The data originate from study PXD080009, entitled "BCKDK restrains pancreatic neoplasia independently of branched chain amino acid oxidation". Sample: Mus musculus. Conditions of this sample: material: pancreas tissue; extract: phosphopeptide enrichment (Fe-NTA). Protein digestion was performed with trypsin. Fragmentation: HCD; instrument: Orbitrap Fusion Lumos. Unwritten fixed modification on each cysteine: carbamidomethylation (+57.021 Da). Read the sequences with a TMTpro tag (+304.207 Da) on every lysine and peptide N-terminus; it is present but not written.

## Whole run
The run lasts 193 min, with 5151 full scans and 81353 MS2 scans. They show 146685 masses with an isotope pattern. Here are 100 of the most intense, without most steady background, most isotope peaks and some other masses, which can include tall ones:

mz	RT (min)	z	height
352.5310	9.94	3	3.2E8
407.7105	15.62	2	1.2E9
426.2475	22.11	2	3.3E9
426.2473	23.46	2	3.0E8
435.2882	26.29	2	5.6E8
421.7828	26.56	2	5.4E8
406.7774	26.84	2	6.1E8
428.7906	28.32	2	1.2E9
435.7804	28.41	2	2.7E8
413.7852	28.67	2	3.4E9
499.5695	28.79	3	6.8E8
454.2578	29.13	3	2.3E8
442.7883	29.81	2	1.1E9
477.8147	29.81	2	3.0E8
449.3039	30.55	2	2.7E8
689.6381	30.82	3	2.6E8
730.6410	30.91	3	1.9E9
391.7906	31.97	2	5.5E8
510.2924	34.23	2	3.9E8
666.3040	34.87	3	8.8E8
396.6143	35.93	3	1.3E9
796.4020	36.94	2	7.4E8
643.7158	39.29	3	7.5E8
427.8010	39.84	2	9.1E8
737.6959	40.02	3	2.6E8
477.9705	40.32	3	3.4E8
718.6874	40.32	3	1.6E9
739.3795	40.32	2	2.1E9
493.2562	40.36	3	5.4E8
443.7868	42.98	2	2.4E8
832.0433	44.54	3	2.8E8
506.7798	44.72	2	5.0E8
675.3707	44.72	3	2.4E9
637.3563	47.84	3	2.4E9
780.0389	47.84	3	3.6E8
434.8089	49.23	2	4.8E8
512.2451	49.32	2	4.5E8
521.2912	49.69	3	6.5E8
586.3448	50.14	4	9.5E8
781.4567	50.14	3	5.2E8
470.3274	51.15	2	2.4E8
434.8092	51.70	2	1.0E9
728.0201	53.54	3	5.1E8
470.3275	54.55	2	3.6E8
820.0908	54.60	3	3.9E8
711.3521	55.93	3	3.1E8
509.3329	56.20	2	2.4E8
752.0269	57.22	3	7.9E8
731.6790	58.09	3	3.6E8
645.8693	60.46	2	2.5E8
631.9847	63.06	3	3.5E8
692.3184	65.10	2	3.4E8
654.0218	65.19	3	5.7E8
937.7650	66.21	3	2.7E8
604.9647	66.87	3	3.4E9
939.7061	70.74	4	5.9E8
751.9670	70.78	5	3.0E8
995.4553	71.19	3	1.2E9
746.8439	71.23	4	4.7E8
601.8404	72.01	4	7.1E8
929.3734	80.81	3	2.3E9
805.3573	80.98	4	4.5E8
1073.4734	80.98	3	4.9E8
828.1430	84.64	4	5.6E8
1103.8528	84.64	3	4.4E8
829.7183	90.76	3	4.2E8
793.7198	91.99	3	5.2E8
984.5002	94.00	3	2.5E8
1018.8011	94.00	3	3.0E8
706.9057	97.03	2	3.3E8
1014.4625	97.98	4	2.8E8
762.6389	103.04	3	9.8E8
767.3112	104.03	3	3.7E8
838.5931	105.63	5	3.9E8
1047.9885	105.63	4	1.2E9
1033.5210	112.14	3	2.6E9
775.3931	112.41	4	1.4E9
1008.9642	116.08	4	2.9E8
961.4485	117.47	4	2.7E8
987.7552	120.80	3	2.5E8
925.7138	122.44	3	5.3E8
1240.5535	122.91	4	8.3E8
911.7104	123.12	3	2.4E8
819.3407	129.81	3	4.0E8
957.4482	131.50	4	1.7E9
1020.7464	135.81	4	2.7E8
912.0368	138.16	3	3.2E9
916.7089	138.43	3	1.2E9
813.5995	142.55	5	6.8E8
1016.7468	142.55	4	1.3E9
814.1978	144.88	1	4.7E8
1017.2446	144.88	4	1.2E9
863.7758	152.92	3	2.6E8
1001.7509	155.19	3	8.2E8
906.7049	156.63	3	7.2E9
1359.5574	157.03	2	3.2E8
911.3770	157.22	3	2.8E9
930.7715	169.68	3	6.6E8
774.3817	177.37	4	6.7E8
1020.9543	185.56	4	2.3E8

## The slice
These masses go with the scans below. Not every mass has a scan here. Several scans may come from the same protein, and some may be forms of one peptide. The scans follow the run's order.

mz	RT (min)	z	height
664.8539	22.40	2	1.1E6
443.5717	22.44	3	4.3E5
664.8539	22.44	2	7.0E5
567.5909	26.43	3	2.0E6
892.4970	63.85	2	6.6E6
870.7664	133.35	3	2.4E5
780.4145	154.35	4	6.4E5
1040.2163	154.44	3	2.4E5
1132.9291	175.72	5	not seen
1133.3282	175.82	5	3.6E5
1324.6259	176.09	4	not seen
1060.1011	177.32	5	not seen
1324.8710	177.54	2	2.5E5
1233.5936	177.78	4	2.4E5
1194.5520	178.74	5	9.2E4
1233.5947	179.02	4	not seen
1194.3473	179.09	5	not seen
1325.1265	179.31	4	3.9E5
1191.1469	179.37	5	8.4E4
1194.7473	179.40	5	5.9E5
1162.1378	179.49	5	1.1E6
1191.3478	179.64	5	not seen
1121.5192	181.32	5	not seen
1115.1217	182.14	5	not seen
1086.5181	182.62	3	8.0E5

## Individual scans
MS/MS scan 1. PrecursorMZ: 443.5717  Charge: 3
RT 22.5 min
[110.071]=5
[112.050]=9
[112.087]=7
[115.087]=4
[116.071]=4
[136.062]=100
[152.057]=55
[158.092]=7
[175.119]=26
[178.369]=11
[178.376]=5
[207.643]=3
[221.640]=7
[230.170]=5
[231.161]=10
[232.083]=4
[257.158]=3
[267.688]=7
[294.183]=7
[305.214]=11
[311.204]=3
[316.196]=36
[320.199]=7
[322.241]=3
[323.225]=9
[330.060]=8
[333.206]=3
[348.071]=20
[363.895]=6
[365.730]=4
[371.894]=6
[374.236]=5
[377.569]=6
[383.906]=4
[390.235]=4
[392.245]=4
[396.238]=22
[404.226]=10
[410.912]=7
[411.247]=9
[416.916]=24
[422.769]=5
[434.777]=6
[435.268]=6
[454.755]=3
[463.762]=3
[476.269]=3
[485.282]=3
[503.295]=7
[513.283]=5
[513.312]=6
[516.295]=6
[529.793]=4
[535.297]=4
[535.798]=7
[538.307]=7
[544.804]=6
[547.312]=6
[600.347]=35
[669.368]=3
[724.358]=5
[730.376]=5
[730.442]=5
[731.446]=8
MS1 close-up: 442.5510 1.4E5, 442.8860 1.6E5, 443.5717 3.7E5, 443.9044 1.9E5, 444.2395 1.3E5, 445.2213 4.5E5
Ranking:
1. RTS(ph)PVQTR - very likely, 95%
Source protein: FAS-associated factor 1 (Faf1, P54731)
Peak annotations: 175.12 (y_1 +R), 404.23 (y_3 +QT), 503.30 (y_4 +V), 600.35 (y_5 +P), 231.16 (b_1^2 +R), 158.09 (y_1-NH3), 485.28 (y_4-H2O), 669.37 (y_6-H3PO4), 316.20 (b_3-H3PO4^2), 410.91 (p-H3PO4^3), 112.09 (imm R-NH3), 305.21 (tag ion), 411.25 (p-H3PO4^3 M+1)

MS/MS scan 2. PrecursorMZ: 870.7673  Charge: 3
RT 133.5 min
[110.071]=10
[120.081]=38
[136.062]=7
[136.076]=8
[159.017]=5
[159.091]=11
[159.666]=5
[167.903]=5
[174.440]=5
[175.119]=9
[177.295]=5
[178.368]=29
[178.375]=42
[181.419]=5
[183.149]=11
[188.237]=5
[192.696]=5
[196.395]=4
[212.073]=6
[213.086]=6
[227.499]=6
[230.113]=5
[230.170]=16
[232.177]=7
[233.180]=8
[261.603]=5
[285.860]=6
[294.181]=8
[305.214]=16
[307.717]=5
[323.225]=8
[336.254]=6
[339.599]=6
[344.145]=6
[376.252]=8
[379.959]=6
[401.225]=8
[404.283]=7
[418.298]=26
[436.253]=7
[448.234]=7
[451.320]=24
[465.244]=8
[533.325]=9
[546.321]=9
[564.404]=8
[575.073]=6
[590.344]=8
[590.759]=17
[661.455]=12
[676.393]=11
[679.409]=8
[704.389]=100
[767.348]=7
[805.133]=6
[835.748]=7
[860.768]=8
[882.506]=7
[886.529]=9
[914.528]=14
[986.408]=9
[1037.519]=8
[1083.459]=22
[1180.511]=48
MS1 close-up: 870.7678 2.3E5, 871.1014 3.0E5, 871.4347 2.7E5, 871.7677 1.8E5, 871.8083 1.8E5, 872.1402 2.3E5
Ranking:
1. LDGNPLTQSSLPPDMYECLR - near certain, 99%
Source protein: Lumican (Lum, P51885)
Peak annotations: 175.12 (y_1 +R), 448.23 (y_3 +CL), 986.41 (y_7), 1083.46 (y_8 +P), 1180.51 (y_9 +P), 590.76 (y_9^2), 418.30 (b_1 +L), 533.33 (b_2 +D), 590.34 (b_3 +G), 704.39 (b_4 +N), 914.53 (b_6 +PL), 676.39 (a_4), 886.53 (a_6), 136.08 (imm Y), 305.21 (tag ion)

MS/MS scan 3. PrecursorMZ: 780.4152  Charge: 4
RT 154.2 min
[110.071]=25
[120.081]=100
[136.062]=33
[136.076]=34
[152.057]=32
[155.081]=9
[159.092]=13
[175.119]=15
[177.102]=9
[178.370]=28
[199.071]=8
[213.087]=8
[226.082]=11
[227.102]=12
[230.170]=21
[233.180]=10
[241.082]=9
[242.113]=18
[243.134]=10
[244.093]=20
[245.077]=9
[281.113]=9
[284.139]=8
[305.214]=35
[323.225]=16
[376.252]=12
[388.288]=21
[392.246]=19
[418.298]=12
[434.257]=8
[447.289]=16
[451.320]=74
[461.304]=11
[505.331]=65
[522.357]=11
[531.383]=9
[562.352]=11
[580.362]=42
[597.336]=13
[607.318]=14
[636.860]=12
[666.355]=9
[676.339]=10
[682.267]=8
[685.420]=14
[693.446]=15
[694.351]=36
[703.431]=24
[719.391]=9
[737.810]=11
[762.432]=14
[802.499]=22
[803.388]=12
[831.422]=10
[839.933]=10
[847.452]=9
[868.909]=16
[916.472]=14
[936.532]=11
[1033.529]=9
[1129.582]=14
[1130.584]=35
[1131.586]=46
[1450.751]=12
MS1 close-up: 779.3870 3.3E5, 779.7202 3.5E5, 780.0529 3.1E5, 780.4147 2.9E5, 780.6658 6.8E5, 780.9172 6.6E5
Ranking:
1. SIPTVNENLENYYLEVNELEK - very likely, 90%
Source protein: Lumican (Lum, P51885)
Peak annotations: 451.32 (y_1 +K), 580.36 (y_2 +E), 693.45 (y_3 +L), 936.53 (y_5 +NE), 392.25 (b_1 +S), 505.33 (b_2 +I), 703.43 (b_4 +PT), 802.50 (b_5 +V), 562.35 (y_2-H2O), 685.42 (b_4-H2O), 136.08 (imm Y), 305.21 (tag ion)

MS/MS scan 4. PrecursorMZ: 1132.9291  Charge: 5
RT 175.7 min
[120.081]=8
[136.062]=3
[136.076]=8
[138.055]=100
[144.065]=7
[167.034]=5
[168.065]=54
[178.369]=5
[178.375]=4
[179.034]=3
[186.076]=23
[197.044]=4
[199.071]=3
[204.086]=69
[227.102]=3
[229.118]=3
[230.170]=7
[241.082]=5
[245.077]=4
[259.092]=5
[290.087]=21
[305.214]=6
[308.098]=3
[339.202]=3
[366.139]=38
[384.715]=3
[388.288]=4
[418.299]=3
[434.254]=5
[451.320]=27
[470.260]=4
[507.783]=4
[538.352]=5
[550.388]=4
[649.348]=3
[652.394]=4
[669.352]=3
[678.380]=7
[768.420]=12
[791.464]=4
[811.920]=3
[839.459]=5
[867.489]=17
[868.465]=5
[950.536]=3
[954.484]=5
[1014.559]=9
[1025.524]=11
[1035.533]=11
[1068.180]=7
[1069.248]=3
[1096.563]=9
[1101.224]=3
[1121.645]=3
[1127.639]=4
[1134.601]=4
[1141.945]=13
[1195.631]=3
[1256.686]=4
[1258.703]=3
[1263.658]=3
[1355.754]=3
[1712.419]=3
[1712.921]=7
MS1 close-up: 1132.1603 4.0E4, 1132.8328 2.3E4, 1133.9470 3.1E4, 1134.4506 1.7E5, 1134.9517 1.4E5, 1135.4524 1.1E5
Ranking:
1. AFEN(HexNAc5Hex5NeuGc2)VTDLQWLILDHNLLENSK - very likely, 90%
Source protein: Lumican (Lum, P51885)
Peak annotations: 451.32 (y_1 +K), 538.35 (y_2 +S), 652.39 (y_3 +N), 1121.65 (y_7), 1258.70 (y_8 +H), 138.06 (ox HexNAc fragment), 144.07 (ox HexNAc fragment), 168.07 (ox HexNAc-2H2O), 186.08 (ox HexNAc-H2O), 204.09 (ox HexNAc), 290.09 (ox NeuGc-H2O), 308.10 (ox NeuGc), 366.14 (ox HexHexNAc), 1141.95 (Y1^3), 1263.66 (Y3^3), 1712.42 (Y1^2), 229.12 (internal DL), 470.26 (internal NLLE), 120.08 (imm F), 305.21 (tag ion), 1712.92 (Y1^2 M+1)

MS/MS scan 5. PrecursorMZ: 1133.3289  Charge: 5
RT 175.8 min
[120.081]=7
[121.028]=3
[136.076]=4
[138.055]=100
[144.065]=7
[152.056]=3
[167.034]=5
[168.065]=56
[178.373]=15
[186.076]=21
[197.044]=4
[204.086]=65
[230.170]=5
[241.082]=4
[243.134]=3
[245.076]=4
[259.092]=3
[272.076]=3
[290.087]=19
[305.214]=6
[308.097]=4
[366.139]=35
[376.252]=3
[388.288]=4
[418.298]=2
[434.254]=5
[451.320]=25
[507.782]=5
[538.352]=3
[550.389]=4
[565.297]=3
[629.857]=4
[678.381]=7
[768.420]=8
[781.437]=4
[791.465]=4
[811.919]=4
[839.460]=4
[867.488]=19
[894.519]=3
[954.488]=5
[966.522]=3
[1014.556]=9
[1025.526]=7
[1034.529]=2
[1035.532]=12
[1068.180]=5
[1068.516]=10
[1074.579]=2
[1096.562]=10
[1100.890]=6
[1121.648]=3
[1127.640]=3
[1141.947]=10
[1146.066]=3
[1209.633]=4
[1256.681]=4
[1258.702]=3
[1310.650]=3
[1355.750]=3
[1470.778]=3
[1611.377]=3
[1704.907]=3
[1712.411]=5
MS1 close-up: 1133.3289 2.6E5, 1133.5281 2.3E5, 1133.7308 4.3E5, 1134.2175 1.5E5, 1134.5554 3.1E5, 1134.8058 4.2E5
Ranking:
1. AFEN(HexNAc5Hex5NeuGc2)VTDLQWLILDHNLLENSK selected as M+2 - very likely, 90%
Source protein: Lumican (Lum, P51885)
Peak annotations: 451.32 (y_1 +K), 538.35 (y_2 +S), 781.44 (y_4 +EN), 894.52 (y_5 +L), 1121.65 (y_7 +NL), 1258.70 (y_8 +H), 629.86 (y_8^2), 376.25 (b_1 +A), 966.52 (b_6), 138.06 (ox HexNAc fragment), 144.07 (ox HexNAc fragment), 168.07 (ox HexNAc-2H2O), 186.08 (ox HexNAc-H2O), 204.09 (ox HexNAc), 290.09 (ox NeuGc-H2O), 308.10 (ox NeuGc), 366.14 (ox HexHexNAc), 1141.95 (Y1^3), 1209.63 (Y2^3), 1712.41 (Y1^2), 243.13 (internal LE), 120.08 (imm F), 305.21 (tag ion)

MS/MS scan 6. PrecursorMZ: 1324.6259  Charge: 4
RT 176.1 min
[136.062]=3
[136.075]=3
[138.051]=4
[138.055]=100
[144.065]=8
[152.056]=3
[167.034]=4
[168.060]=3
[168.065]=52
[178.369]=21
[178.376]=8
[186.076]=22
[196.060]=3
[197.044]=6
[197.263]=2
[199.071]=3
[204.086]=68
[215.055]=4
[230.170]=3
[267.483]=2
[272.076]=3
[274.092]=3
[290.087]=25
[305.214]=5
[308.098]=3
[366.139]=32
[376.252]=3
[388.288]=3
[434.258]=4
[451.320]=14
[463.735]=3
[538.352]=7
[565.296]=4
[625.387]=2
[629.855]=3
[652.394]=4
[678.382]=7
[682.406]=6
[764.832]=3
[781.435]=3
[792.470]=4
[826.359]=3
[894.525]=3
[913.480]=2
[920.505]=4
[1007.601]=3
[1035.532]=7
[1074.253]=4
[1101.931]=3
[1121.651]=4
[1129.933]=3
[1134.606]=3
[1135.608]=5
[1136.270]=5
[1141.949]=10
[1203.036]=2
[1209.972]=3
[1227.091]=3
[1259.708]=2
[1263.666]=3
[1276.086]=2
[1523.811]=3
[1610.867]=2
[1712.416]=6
Ranking:
1. AFEN(HexNAc4Hex4NeuGc2)VTDLQWLILDHNLLENSK - very likely, 90%
Source protein: Lumican (Lum, P51885)
Peak annotations: 451.32 (y_1 +K), 538.35 (y_2 +S), 652.39 (y_3 +N), 781.44 (y_4 +E), 894.53 (y_5 +L), 1007.60 (y_6 +L), 1121.65 (y_7 +N), 629.86 (y_8^2 +H), 376.25 (b_1 +A), 138.06 (ox HexNAc fragment), 144.07 (ox HexNAc fragment), 168.07 (ox HexNAc-2H2O), 186.08 (ox HexNAc-H2O), 204.09 (ox HexNAc), 290.09 (ox NeuGc-H2O), 308.10 (ox NeuGc), 366.14 (ox HexHexNAc), 1074.25 (Y0^3), 1141.95 (Y1^3), 1263.67 (Y3^3), 1610.87 (Y0^2), 1712.42 (Y1^2), 305.21 (tag ion)

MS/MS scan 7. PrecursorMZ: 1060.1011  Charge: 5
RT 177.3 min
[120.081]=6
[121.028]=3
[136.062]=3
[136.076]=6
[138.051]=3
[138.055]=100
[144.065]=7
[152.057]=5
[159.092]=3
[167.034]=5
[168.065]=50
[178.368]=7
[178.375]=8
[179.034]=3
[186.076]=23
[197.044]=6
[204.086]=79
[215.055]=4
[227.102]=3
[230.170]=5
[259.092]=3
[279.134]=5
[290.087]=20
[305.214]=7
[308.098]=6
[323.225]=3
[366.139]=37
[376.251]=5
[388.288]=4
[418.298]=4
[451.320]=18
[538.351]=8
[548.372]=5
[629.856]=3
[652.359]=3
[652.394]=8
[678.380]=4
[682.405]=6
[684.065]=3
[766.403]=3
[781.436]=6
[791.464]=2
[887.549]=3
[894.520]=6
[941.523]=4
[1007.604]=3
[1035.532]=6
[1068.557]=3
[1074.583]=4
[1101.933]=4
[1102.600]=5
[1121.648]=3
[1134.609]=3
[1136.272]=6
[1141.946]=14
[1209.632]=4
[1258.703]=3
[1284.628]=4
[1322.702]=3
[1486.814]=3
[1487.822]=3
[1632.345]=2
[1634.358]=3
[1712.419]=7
Ranking:
1. AFEN(HexNAc4Hex4NeuGc2)VTDLQWLILDHNLLENSK selected as M+1 - very likely, 90%
Source protein: Lumican (Lum, P51885)
Peak annotations: 451.32 (y_1 +K), 538.35 (y_2 +S), 652.39 (y_3 +N), 781.44 (y_4 +E), 894.52 (y_5 +L), 1007.60 (y_6 +L), 1121.65 (y_7 +N), 1258.70 (y_8 +H), 629.86 (y_8^2), 1486.81 (y_10 +LD), 376.25 (b_1 +A), 652.36 (b_3 +FE), 766.40 (b_4 +N), 941.52 (y_13-NH3^2), 138.06 (ox HexNAc fragment), 144.07 (ox HexNAc fragment), 168.07 (ox HexNAc-2H2O), 186.08 (ox HexNAc-H2O), 204.09 (ox HexNAc), 290.09 (ox NeuGc-H2O), 308.10 (ox NeuGc), 366.14 (ox HexHexNAc), 1141.95 (Y1^3), 1209.63 (Y2^3), 1712.42 (Y1^2), 120.08 (imm F), 159.09 (imm W), 305.21 (tag ion), 1487.82 (y_10 M+1)

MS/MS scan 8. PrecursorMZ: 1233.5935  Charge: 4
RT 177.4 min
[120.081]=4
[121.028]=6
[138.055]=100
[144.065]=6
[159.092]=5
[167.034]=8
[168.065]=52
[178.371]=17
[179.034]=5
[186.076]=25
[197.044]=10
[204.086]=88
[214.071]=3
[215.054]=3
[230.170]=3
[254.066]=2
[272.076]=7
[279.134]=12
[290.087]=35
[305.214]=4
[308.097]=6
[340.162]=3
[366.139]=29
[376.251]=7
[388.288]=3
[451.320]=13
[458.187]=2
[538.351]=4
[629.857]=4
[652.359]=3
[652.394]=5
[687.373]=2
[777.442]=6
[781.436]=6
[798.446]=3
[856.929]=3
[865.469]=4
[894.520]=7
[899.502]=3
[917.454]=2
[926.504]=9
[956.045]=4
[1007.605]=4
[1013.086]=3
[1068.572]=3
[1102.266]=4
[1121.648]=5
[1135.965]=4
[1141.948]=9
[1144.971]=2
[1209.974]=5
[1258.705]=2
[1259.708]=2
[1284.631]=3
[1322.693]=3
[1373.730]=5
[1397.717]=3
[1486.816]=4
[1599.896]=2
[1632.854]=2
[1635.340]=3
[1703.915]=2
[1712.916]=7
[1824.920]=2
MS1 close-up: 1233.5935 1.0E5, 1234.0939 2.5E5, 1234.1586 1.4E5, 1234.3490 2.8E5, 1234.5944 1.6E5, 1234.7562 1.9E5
Ranking: unidentified

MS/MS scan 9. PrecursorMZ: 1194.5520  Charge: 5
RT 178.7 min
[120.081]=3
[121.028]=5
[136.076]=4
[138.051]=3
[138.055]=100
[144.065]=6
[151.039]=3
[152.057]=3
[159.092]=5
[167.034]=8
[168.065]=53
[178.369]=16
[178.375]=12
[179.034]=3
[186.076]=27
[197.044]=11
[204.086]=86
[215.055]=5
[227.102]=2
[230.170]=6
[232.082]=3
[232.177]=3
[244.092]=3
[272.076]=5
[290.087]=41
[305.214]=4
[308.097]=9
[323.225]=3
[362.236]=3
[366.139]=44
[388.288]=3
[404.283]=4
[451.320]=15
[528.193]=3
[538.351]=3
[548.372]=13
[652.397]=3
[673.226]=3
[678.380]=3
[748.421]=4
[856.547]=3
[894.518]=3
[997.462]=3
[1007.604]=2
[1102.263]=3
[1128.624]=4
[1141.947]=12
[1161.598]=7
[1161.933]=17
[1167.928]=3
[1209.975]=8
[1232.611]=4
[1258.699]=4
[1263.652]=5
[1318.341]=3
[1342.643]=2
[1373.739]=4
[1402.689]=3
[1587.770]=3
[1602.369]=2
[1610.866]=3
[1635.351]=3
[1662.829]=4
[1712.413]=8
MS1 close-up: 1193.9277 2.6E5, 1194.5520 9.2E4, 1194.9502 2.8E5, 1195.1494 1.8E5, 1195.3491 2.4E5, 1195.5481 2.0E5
Ranking:
1. AFENVTDLQWLILDHNLLENSK plus an N-glycan near 2748 Da; its composition is open - very likely, 90%
Source protein: Lumican (Lum, P51885)
Peak annotations: 451.32 (y_1 +K), 538.35 (y_2 +S), 652.40 (y_3 +N), 894.52 (y_5 +LE), 1007.60 (y_6 +L), 1258.70 (y_8 +HN), 1373.74 (y_9 +D), 138.06 (ox HexNAc fragment), 144.07 (ox HexNAc fragment), 168.07 (ox HexNAc-2H2O), 186.08 (ox HexNAc-H2O), 204.09 (ox HexNAc), 290.09 (ox NeuGc-H2O), 308.10 (ox NeuGc), 366.14 (ox HexHexNAc), 528.19 (ox Hex2HexNAc), 1141.95 (Y1^3), 1263.65 (Y3^3), 1610.87 (Y0^2), 1712.41 (Y1^2), 244.09 (internal EN), 120.08 (imm F), 159.09 (imm W), 305.21 (tag ion)

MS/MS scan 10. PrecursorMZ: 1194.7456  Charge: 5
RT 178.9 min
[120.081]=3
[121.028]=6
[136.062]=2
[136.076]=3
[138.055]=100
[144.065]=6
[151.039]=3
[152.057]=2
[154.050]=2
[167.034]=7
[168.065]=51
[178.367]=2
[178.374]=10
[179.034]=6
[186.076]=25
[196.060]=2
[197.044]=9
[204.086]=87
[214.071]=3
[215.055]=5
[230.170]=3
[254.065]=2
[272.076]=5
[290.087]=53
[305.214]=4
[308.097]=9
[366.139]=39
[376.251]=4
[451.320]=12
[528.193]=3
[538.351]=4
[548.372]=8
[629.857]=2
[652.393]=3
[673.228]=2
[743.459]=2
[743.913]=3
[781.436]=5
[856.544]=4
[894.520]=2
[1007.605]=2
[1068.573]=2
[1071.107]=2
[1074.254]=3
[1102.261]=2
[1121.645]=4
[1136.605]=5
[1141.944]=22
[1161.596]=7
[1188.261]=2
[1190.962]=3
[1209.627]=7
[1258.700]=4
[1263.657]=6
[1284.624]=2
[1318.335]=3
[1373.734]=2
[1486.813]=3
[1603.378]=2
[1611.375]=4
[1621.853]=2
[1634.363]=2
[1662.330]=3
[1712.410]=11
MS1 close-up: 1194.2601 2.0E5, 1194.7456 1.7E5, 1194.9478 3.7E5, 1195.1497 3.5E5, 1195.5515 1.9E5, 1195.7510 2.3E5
Ranking:
1. AFEN(HexNAc5Hex5NeuGc3)VTDLQWLILDHNLLENSK selected as M+2 - very likely, 90%
Source protein: Lumican (Lum, P51885)
Peak annotations: 451.32 (y_1 +K), 538.35 (y_2 +S), 652.39 (y_3 +N), 781.44 (y_4 +E), 894.52 (y_5 +L), 1007.61 (y_6 +L), 1121.65 (y_7 +N), 1258.70 (y_8 +H), 629.86 (y_8^2), 1373.73 (y_9 +D), 1486.81 (y_10 +L), 743.91 (y_10^2), 376.25 (b_1 +A), 1621.85 (b_11), 138.06 (ox HexNAc fragment), 144.07 (ox HexNAc fragment), 168.07 (ox HexNAc-2H2O), 186.08 (ox HexNAc-H2O), 204.09 (ox HexNAc), 290.09 (ox NeuGc-H2O), 308.10 (ox NeuGc), 366.14 (ox HexHexNAc), 528.19 (ox Hex2HexNAc), 1074.25 (Y0^3), 1141.94 (Y1^3), 1263.66 (Y3^3), 1712.41 (Y1^2), 120.08 (imm F), 305.21 (tag ion)

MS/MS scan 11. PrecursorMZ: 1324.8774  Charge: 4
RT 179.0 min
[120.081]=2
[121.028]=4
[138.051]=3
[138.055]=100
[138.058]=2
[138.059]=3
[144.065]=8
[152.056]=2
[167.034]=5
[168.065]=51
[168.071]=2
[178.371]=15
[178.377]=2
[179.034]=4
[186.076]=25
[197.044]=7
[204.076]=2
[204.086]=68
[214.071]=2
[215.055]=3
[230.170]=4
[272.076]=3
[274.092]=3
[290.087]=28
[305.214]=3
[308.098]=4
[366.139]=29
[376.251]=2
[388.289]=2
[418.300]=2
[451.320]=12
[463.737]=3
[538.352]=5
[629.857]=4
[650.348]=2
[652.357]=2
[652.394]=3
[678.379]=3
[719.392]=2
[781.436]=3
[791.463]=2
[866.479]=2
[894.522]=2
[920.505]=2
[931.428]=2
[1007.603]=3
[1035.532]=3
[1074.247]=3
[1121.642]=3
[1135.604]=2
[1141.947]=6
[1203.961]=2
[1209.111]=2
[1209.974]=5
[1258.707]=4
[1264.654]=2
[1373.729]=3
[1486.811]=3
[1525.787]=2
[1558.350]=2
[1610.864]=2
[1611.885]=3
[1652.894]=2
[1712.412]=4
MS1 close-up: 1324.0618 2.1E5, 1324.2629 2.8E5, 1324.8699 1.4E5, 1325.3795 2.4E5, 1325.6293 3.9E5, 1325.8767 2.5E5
Ranking:
1. AFEN(HexNAc4Hex4NeuGc2)VTDLQWLILDHNLLENSK selected as M+1 - very likely, 90%
Source protein: Lumican (Lum, P51885)
Peak annotations: 451.32 (y_1 +K), 538.35 (y_2 +S), 652.39 (y_3 +N), 781.44 (y_4 +E), 894.52 (y_5 +L), 1007.60 (y_6 +L), 1121.64 (y_7 +N), 1258.71 (y_8 +H), 629.86 (y_8^2), 1373.73 (y_9 +D), 1486.81 (y_10 +L), 376.25 (b_1 +A), 652.36 (b_3 +FE), 138.06 (ox HexNAc fragment), 144.07 (ox HexNAc fragment), 168.07 (ox HexNAc-2H2O), 186.08 (ox HexNAc-H2O), 204.09 (ox HexNAc), 290.09 (ox NeuGc-H2O), 308.10 (ox NeuGc), 366.14 (ox HexHexNAc), 1074.25 (Y0^3), 1141.95 (Y1^3), 1610.86 (Y0^2), 1712.41 (Y1^2), 120.08 (imm F), 305.21 (tag ion)

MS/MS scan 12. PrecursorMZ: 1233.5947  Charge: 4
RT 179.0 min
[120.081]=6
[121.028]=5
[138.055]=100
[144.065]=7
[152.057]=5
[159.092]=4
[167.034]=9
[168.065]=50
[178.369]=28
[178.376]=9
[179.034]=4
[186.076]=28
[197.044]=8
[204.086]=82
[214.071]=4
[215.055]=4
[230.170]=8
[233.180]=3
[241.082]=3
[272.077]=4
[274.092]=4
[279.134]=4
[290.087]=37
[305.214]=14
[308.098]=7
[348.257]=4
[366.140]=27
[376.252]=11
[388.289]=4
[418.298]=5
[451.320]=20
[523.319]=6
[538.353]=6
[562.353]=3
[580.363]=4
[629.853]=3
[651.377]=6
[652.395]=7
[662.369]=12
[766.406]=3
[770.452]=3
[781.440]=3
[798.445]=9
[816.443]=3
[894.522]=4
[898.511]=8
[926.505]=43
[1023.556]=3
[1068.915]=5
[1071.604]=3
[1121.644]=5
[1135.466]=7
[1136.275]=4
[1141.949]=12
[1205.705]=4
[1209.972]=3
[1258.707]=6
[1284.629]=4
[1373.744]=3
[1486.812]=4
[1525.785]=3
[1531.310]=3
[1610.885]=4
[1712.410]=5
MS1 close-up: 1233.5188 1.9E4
Ranking:
1. AFENVTDLQWLILDHNLLENSK plus an N-glycan near 1711 Da; its composition is open - very likely, 90%
Source protein: Lumican (Lum, P51885)
Peak annotations: 451.32 (y_1 +K), 538.35 (y_2 +S), 652.40 (y_3 +N), 781.44 (y_4 +E), 894.52 (y_5 +L), 1121.64 (y_7 +NL), 1258.71 (y_8 +H), 629.85 (y_8^2), 1373.74 (y_9 +D), 1486.81 (y_10 +L), 376.25 (b_1 +A), 523.32 (b_2 +F), 766.41 (b_4 +EN), 348.26 (a_1), 138.06 (ox HexNAc fragment), 144.07 (ox HexNAc fragment), 168.07 (ox HexNAc-2H2O), 186.08 (ox HexNAc-H2O), 204.09 (ox HexNAc), 274.09 (ox NeuAc-H2O), 366.14 (ox HexHexNAc), 1141.95 (Y1^3), 1610.89 (Y0^2), 1712.41 (Y1^2), 120.08 (imm F), 159.09 (imm W), 305.21 (tag ion)

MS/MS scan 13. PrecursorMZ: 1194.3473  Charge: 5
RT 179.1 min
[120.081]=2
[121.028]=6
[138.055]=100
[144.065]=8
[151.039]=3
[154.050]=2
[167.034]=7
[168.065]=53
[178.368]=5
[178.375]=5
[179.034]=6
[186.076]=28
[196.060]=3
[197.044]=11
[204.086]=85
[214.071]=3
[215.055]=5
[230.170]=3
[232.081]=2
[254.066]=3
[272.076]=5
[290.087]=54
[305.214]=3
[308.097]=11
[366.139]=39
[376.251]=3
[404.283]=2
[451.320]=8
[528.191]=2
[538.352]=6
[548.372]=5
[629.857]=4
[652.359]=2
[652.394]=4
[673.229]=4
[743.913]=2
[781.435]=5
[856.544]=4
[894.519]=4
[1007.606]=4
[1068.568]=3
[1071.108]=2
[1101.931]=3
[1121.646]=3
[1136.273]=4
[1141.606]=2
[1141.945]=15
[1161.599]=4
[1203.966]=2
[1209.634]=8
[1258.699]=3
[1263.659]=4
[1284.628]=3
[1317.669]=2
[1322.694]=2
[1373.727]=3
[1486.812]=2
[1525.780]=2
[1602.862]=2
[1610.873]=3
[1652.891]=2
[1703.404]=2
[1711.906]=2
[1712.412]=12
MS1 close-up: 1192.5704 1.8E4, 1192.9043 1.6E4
Ranking:
1. AFEN(HexNAc5Hex5NeuGc3)VTDLQWLILDHNLLENSK - very likely, 90%
Source protein: Lumican (Lum, P51885)
Peak annotations: 451.32 (y_1 +K), 538.35 (y_2 +S), 652.39 (y_3 +N), 781.44 (y_4 +E), 894.52 (y_5 +L), 1007.61 (y_6 +L), 1121.65 (y_7 +N), 1258.70 (y_8 +H), 629.86 (y_8^2), 1373.73 (y_9 +D), 1486.81 (y_10 +L), 743.91 (y_10^2), 376.25 (b_1 +A), 652.36 (b_3 +FE), 1322.69 (b_9), 138.06 (ox HexNAc fragment), 144.07 (ox HexNAc fragment), 168.07 (ox HexNAc-2H2O), 186.08 (ox HexNAc-H2O), 204.09 (ox HexNAc), 290.09 (ox NeuGc-H2O), 308.10 (ox NeuGc), 366.14 (ox HexHexNAc), 528.19 (ox Hex2HexNAc), 1141.95 (Y1^3), 1209.63 (Y2^3), 1263.66 (Y3^3), 1317.67 (Y4^3), 1610.87 (Y0^2), 1712.41 (Y1^2), 120.08 (imm F), 305.21 (tag ion)

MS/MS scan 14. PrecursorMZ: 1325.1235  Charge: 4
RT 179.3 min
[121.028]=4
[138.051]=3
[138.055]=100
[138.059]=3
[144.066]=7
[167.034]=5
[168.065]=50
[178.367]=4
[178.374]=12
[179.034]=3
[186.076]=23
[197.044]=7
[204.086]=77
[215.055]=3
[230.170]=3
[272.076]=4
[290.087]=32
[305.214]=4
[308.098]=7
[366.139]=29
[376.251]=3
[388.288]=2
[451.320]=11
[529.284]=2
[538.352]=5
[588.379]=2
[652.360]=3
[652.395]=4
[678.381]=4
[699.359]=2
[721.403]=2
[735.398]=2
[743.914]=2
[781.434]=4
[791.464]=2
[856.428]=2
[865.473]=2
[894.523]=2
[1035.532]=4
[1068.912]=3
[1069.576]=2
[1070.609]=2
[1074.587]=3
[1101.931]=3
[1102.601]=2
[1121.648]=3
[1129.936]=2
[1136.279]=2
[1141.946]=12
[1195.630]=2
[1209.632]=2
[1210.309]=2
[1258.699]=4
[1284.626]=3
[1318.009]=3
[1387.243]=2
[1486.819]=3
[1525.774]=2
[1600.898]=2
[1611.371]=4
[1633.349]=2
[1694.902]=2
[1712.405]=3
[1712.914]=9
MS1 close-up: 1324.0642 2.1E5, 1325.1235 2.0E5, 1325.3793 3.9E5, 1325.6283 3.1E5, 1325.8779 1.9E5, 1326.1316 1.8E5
Ranking:
1. AFEN(HexNAc4Hex4NeuGc2)VTDLQWLILDHNLLENSK selected as M+2 - very likely, 90%
Source protein: Lumican (Lum, P51885)
Peak annotations: 451.32 (y_1 +K), 538.35 (y_2 +S), 652.40 (y_3 +N), 781.43 (y_4 +E), 894.52 (y_5 +L), 1121.65 (y_7 +NL), 1258.70 (y_8 +H), 1486.82 (y_10 +LD), 743.91 (y_10^2), 1070.61 (y_15^2), 376.25 (b_1 +A), 652.36 (b_3 +FE), 865.47 (b_5 +NV), 735.40 (y_10-NH3^2), 138.06 (ox HexNAc fragment), 144.07 (ox HexNAc fragment), 168.07 (ox HexNAc-2H2O), 186.08 (ox HexNAc-H2O), 204.09 (ox HexNAc), 290.09 (ox NeuGc-H2O), 308.10 (ox NeuGc), 366.14 (ox HexHexNAc), 1141.95 (Y1^3), 1209.63 (Y2^3), 1712.41 (Y1^2), 305.21 (tag ion), 1712.91 (Y1^2 M+1)

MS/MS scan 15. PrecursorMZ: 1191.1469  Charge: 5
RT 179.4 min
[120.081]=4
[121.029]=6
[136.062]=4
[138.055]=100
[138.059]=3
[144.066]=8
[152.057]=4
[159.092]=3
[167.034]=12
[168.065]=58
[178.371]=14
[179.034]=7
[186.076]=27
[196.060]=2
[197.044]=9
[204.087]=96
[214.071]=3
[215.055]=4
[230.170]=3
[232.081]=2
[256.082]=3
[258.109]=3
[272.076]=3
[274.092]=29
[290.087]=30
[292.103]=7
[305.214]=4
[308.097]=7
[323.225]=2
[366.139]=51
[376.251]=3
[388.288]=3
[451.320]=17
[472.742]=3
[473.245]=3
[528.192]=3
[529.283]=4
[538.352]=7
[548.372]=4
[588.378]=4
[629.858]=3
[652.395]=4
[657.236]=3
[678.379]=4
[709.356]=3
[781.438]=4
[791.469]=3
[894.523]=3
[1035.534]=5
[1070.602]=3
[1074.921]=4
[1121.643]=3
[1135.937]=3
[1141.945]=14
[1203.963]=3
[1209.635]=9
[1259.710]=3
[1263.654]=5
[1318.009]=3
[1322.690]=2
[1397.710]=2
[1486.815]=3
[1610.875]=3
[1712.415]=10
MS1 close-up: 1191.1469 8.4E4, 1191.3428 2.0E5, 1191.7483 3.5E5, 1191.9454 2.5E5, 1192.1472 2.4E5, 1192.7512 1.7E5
Ranking:
1. AFEN(HexNAc5Hex5NeuAc1NeuGc2)VTDLQWLILDHNLLENSK - very likely, 90%
Source protein: Lumican (Lum, P51885)
Peak annotations: 451.32 (y_1 +K), 538.35 (y_2 +S), 652.40 (y_3 +N), 781.44 (y_4 +E), 894.52 (y_5 +L), 1121.64 (y_7 +NL), 629.86 (y_8^2 +H), 1486.82 (y_10 +LD), 1070.60 (y_15^2), 376.25 (b_1 +A), 1322.69 (b_9), 138.06 (ox HexNAc fragment), 144.07 (ox HexNAc fragment), 168.07 (ox HexNAc-2H2O), 186.08 (ox HexNAc-H2O), 204.09 (ox HexNAc), 274.09 (ox NeuAc-H2O), 290.09 (ox NeuGc-H2O), 292.10 (ox NeuAc), 308.10 (ox NeuGc), 366.14 (ox HexHexNAc), 528.19 (ox Hex2HexNAc), 657.24 (ox HexHexNAcNeuAc), 1141.95 (Y1^3), 1209.64 (Y2^3), 1263.65 (Y3^3), 1610.88 (Y0^2), 1712.42 (Y1^2), 120.08 (imm F), 159.09 (imm W), 305.21 (tag ion)

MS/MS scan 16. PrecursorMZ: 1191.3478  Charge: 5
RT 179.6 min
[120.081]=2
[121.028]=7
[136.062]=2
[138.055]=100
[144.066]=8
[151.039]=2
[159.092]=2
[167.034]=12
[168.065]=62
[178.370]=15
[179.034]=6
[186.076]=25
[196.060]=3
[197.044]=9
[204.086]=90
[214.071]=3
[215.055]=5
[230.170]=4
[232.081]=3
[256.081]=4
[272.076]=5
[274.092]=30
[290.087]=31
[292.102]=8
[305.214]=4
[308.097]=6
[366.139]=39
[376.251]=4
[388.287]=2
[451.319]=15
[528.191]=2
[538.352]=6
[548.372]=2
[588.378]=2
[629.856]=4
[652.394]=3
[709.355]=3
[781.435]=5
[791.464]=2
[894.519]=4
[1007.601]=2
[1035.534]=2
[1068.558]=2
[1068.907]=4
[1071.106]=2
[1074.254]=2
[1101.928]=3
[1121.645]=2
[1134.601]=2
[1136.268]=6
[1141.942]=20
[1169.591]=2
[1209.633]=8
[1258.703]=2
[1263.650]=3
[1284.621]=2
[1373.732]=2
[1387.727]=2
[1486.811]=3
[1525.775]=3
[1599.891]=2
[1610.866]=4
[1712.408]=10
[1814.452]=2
Ranking:
1. AFEN(HexNAc5Hex6Fuc1NeuAc1NeuGc1)VTDLQWLILDHNLLENSK - very likely, 90%
Source protein: Lumican (Lum, P51885)
Peak annotations: 451.32 (y_1 +K), 538.35 (y_2 +S), 652.39 (y_3 +N), 781.44 (y_4 +E), 894.52 (y_5 +L), 1007.60 (y_6 +L), 1121.65 (y_7 +N), 1258.70 (y_8 +H), 629.86 (y_8^2), 1373.73 (y_9 +D), 1486.81 (y_10 +L), 1599.89 (y_11 +I), 376.25 (b_1 +A), 138.06 (ox HexNAc fragment), 144.07 (ox HexNAc fragment), 168.07 (ox HexNAc-2H2O), 186.08 (ox HexNAc-H2O), 204.09 (ox HexNAc), 274.09 (ox NeuAc-H2O), 290.09 (ox NeuGc-H2O), 292.10 (ox NeuAc), 308.10 (ox NeuGc), 366.14 (ox HexHexNAc), 528.19 (ox Hex2HexNAc), 1074.25 (Y0^3), 1141.94 (Y1^3), 1209.63 (Y2^3), 1263.65 (Y3^3), 1610.87 (Y0^2), 1712.41 (Y1^2), 120.08 (imm F), 159.09 (imm W), 305.21 (tag ion)

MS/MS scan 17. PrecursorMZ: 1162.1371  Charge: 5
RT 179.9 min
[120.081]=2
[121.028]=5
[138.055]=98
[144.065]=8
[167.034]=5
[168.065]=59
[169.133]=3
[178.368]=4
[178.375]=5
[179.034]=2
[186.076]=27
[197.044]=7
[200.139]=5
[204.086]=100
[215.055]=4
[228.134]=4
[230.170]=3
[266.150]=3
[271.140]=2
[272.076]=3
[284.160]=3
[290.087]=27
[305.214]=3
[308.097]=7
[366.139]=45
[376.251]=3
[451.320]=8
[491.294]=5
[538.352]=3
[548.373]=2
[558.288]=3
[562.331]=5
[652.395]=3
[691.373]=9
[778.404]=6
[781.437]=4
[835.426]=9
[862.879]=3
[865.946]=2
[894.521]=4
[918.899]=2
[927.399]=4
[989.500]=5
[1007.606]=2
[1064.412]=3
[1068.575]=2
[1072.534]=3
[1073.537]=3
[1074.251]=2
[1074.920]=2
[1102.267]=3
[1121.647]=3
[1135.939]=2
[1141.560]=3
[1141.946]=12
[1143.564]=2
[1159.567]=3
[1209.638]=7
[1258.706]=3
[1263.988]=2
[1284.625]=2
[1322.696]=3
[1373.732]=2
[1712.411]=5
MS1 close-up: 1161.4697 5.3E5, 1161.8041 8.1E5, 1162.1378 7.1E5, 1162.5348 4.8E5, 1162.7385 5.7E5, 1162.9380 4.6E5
Ranking:
1. AFENVTDLQWLILDHNLLENSK with an N-glycan of about 2586 Da, composition not settled - very likely, 90%
Source protein: Lumican (Lum, P51885)
Peak annotations: 451.32 (y_1 +K), 538.35 (y_2 +S), 652.40 (y_3 +N), 781.44 (y_4 +E), 894.52 (y_5 +L), 1007.61 (y_6 +L), 1121.65 (y_7 +N), 1258.71 (y_8 +H), 1373.73 (y_9 +D), 376.25 (b_1 +A), 1322.70 (b_9), 138.06 (ox HexNAc fragment), 144.07 (ox HexNAc fragment), 168.07 (ox HexNAc-2H2O), 186.08 (ox HexNAc-H2O), 204.09 (ox HexNAc), 290.09 (ox NeuGc-H2O), 308.10 (ox NeuGc), 366.14 (ox HexHexNAc), 1074.25 (Y0^3), 1141.95 (Y1^3), 1209.64 (Y2^3), 1712.41 (Y1^2), 200.14 (internal NL-CO), 228.13 (internal NL), 120.08 (imm F), 305.21 (tag ion)

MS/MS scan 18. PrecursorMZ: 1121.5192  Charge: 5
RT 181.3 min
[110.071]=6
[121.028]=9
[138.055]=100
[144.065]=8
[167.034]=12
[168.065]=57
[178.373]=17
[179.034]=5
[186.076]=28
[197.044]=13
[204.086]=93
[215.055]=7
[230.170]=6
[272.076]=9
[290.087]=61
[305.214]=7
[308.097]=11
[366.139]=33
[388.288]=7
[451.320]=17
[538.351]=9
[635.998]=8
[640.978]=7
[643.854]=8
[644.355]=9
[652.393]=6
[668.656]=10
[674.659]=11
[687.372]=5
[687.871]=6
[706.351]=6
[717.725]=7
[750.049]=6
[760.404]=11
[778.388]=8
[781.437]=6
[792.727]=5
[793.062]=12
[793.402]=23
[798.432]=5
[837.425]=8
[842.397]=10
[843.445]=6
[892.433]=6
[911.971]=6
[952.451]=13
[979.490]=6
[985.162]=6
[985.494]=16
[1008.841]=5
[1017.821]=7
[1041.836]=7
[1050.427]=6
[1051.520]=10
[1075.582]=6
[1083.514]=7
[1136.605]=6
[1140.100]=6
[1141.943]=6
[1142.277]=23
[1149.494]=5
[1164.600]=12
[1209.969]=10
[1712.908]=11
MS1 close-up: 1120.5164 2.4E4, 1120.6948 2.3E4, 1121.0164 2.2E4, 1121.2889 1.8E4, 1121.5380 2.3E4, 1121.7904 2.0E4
Ranking: unassigned

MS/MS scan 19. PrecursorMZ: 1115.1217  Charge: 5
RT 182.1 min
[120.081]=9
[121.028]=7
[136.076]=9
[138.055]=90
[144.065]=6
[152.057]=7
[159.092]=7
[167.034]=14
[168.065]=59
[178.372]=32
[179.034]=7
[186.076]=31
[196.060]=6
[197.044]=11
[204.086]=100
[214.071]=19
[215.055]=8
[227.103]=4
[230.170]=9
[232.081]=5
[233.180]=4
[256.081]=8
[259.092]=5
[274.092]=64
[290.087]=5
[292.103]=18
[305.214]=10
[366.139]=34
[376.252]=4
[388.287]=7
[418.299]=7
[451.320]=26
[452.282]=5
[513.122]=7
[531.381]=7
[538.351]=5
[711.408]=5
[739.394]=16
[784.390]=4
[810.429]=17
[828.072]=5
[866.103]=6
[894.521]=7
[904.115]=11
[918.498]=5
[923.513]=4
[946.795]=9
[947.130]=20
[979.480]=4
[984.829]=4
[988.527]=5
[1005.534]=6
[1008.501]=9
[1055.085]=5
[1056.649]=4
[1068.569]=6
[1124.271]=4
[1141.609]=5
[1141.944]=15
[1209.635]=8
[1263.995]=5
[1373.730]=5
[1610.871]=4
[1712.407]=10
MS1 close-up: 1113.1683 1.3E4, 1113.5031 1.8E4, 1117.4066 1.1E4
Ranking:
1. AFENVTDLQWLILDHNLLENSK with an N-glycan of about 2351 Da, composition not settled - very likely, 90%
Source protein: Lumican (Lum, P51885)
Peak annotations: 451.32 (y_1 +K), 538.35 (y_2 +S), 894.52 (y_5 +LEN), 1373.73 (y_9), 376.25 (b_1 +A), 138.06 (ox HexNAc fragment), 144.07 (ox HexNAc fragment), 168.07 (ox HexNAc-2H2O), 186.08 (ox HexNAc-H2O), 204.09 (ox HexNAc), 366.14 (ox HexHexNAc), 1141.94 (Y1^3), 1209.64 (Y2^3), 1610.87 (Y0^2), 1712.41 (Y1^2), 120.08 (imm F), 159.09 (imm W), 305.21 (tag ion)

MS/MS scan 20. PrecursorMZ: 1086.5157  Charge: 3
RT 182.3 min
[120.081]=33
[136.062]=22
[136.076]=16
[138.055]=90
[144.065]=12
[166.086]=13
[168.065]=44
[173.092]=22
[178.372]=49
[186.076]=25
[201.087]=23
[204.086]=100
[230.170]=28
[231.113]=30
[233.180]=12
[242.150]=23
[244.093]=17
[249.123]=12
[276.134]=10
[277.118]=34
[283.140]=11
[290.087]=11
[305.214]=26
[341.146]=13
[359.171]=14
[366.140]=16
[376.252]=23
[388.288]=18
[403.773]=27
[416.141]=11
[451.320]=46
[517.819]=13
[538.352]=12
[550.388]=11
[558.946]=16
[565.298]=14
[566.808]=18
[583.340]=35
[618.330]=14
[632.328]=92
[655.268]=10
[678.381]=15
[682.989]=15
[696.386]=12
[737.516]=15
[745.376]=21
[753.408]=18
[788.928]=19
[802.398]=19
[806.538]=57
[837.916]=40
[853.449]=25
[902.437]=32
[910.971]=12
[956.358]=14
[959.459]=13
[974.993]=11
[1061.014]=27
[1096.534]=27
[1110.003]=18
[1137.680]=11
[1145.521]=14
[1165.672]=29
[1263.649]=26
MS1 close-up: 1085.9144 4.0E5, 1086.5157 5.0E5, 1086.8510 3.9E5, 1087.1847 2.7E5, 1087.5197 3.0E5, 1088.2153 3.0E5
Ranking:
1. KS(ph)PMMPENAENEGDALLQFTAEF - near certain, 99%
Source protein: FAS-associated factor 1 (Faf1, P54731)
Peak annotations: 166.09 (y_1 +F), 737.52 (b_1 +K), 566.81 (b_4^2 +S(ph)PM), 1263.65 (b_5 +M), 632.33 (b_5^2), 745.38 (b_7^2 +PE), 802.40 (b_8^2 +N), 837.92 (b_9^2 +A), 902.44 (b_10^2 +E), 959.46 (b_11^2 +N), 1110.00 (b_14^2 +EGD), 1145.52 (b_15^2 +A), 277.12 (y_2-H2O), 806.54 (b_2-H3PO4), 403.77 (b_2-H3PO4^2), 517.82 (b_4-H3PO4^2), 1165.67 (b_5-H3PO4), 583.34 (b_5-H3PO4^2), 696.39 (b_7-H3PO4^2), 753.41 (b_8-H3PO4^2), 788.93 (b_9-H3PO4^2), 853.45 (b_10-H3PO4^2), 974.99 (b_12-H3PO4^2), 1061.01 (b_14-H3PO4^2), 1096.53 (b_15-H3PO4^2), 173.09 (internal TA), 201.09 (internal AE), 231.11 (internal FT-H2O), 242.15 (internal LQ), 244.09 (internal EN), 249.12 (internal FT), 276.13 (internal QF), 341.15 (internal PEN), 416.14 (internal NEGD), 655.27 (internal PENAEN), 120.08 (imm F), 305.21 (tag ion)

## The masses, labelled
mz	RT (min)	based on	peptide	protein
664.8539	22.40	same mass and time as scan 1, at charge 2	RTS(ph)PVQTR	Faf1
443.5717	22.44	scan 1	RTS(ph)PVQTR	Faf1
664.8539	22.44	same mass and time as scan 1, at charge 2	RTS(ph)PVQTR	Faf1
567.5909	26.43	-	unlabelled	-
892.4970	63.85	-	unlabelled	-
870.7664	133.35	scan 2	LDGNPLTQSSLPPDMYECLR	Lum
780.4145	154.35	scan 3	SIPTVNENLENYYLEVNELEK	Lum
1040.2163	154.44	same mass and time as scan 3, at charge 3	SIPTVNENLENYYLEVNELEK	Lum
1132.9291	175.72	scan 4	AFEN(HexNAc5Hex5NeuGc2)VTDLQWLILDHNLLENSK	Lum
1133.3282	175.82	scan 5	AFEN(HexNAc5Hex5NeuGc2)VTDLQWLILDHNLLENSK selected as M+2	Lum
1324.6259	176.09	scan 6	AFEN(HexNAc4Hex4NeuGc2)VTDLQWLILDHNLLENSK	Lum
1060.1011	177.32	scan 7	AFEN(HexNAc4Hex4NeuGc2)VTDLQWLILDHNLLENSK selected as M+1	Lum
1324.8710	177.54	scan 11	AFEN(HexNAc4Hex4NeuGc2)VTDLQWLILDHNLLENSK selected as M+1	Lum
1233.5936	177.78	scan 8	unlabelled	-
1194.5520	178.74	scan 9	AFENVTDLQWLILDHNLLENSK, glycosylated (about 2748 Da of glycan, composition uncertain)	Lum
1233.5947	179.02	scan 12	AFENVTDLQWLILDHNLLENSK carrying about 1711 Da of N-glycan of unsettled composition	Lum
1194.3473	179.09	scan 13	AFEN(HexNAc5Hex5NeuGc3)VTDLQWLILDHNLLENSK	Lum
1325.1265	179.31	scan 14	AFEN(HexNAc4Hex4NeuGc2)VTDLQWLILDHNLLENSK selected as M+2	Lum
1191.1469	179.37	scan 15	AFEN(HexNAc5Hex5NeuAc1NeuGc2)VTDLQWLILDHNLLENSK	Lum
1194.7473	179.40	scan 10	AFEN(HexNAc5Hex5NeuGc3)VTDLQWLILDHNLLENSK selected as M+2	Lum
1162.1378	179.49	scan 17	AFENVTDLQWLILDHNLLENSK with an N-glycan of about 2586 Da, composition not settled	Lum
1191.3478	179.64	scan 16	AFEN(HexNAc5Hex6Fuc1NeuAc1NeuGc1)VTDLQWLILDHNLLENSK	Lum
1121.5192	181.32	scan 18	unlabelled	-
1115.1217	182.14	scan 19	AFENVTDLQWLILDHNLLENSK plus an N-glycan near 2351 Da; its composition is open	Lum
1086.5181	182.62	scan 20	KS(ph)PMMPENAENEGDALLQFTAEF	Faf1

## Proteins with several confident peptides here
- Scans 1 and 20: 2 peptides of FAS-associated factor 1 (Faf1, P54731). These scans cover residues 267-274 and 318-340 of its 649 residues.
- Scans 2, 3, 4, 5, 6, 7, 9, 10, 11, 12, 13, 14, 15, 16, 17 and 19: 3 peptides of Lumican (Lum, P51885). These scans cover residues 85-106, 268-288 and 311-330 of its 338 residues.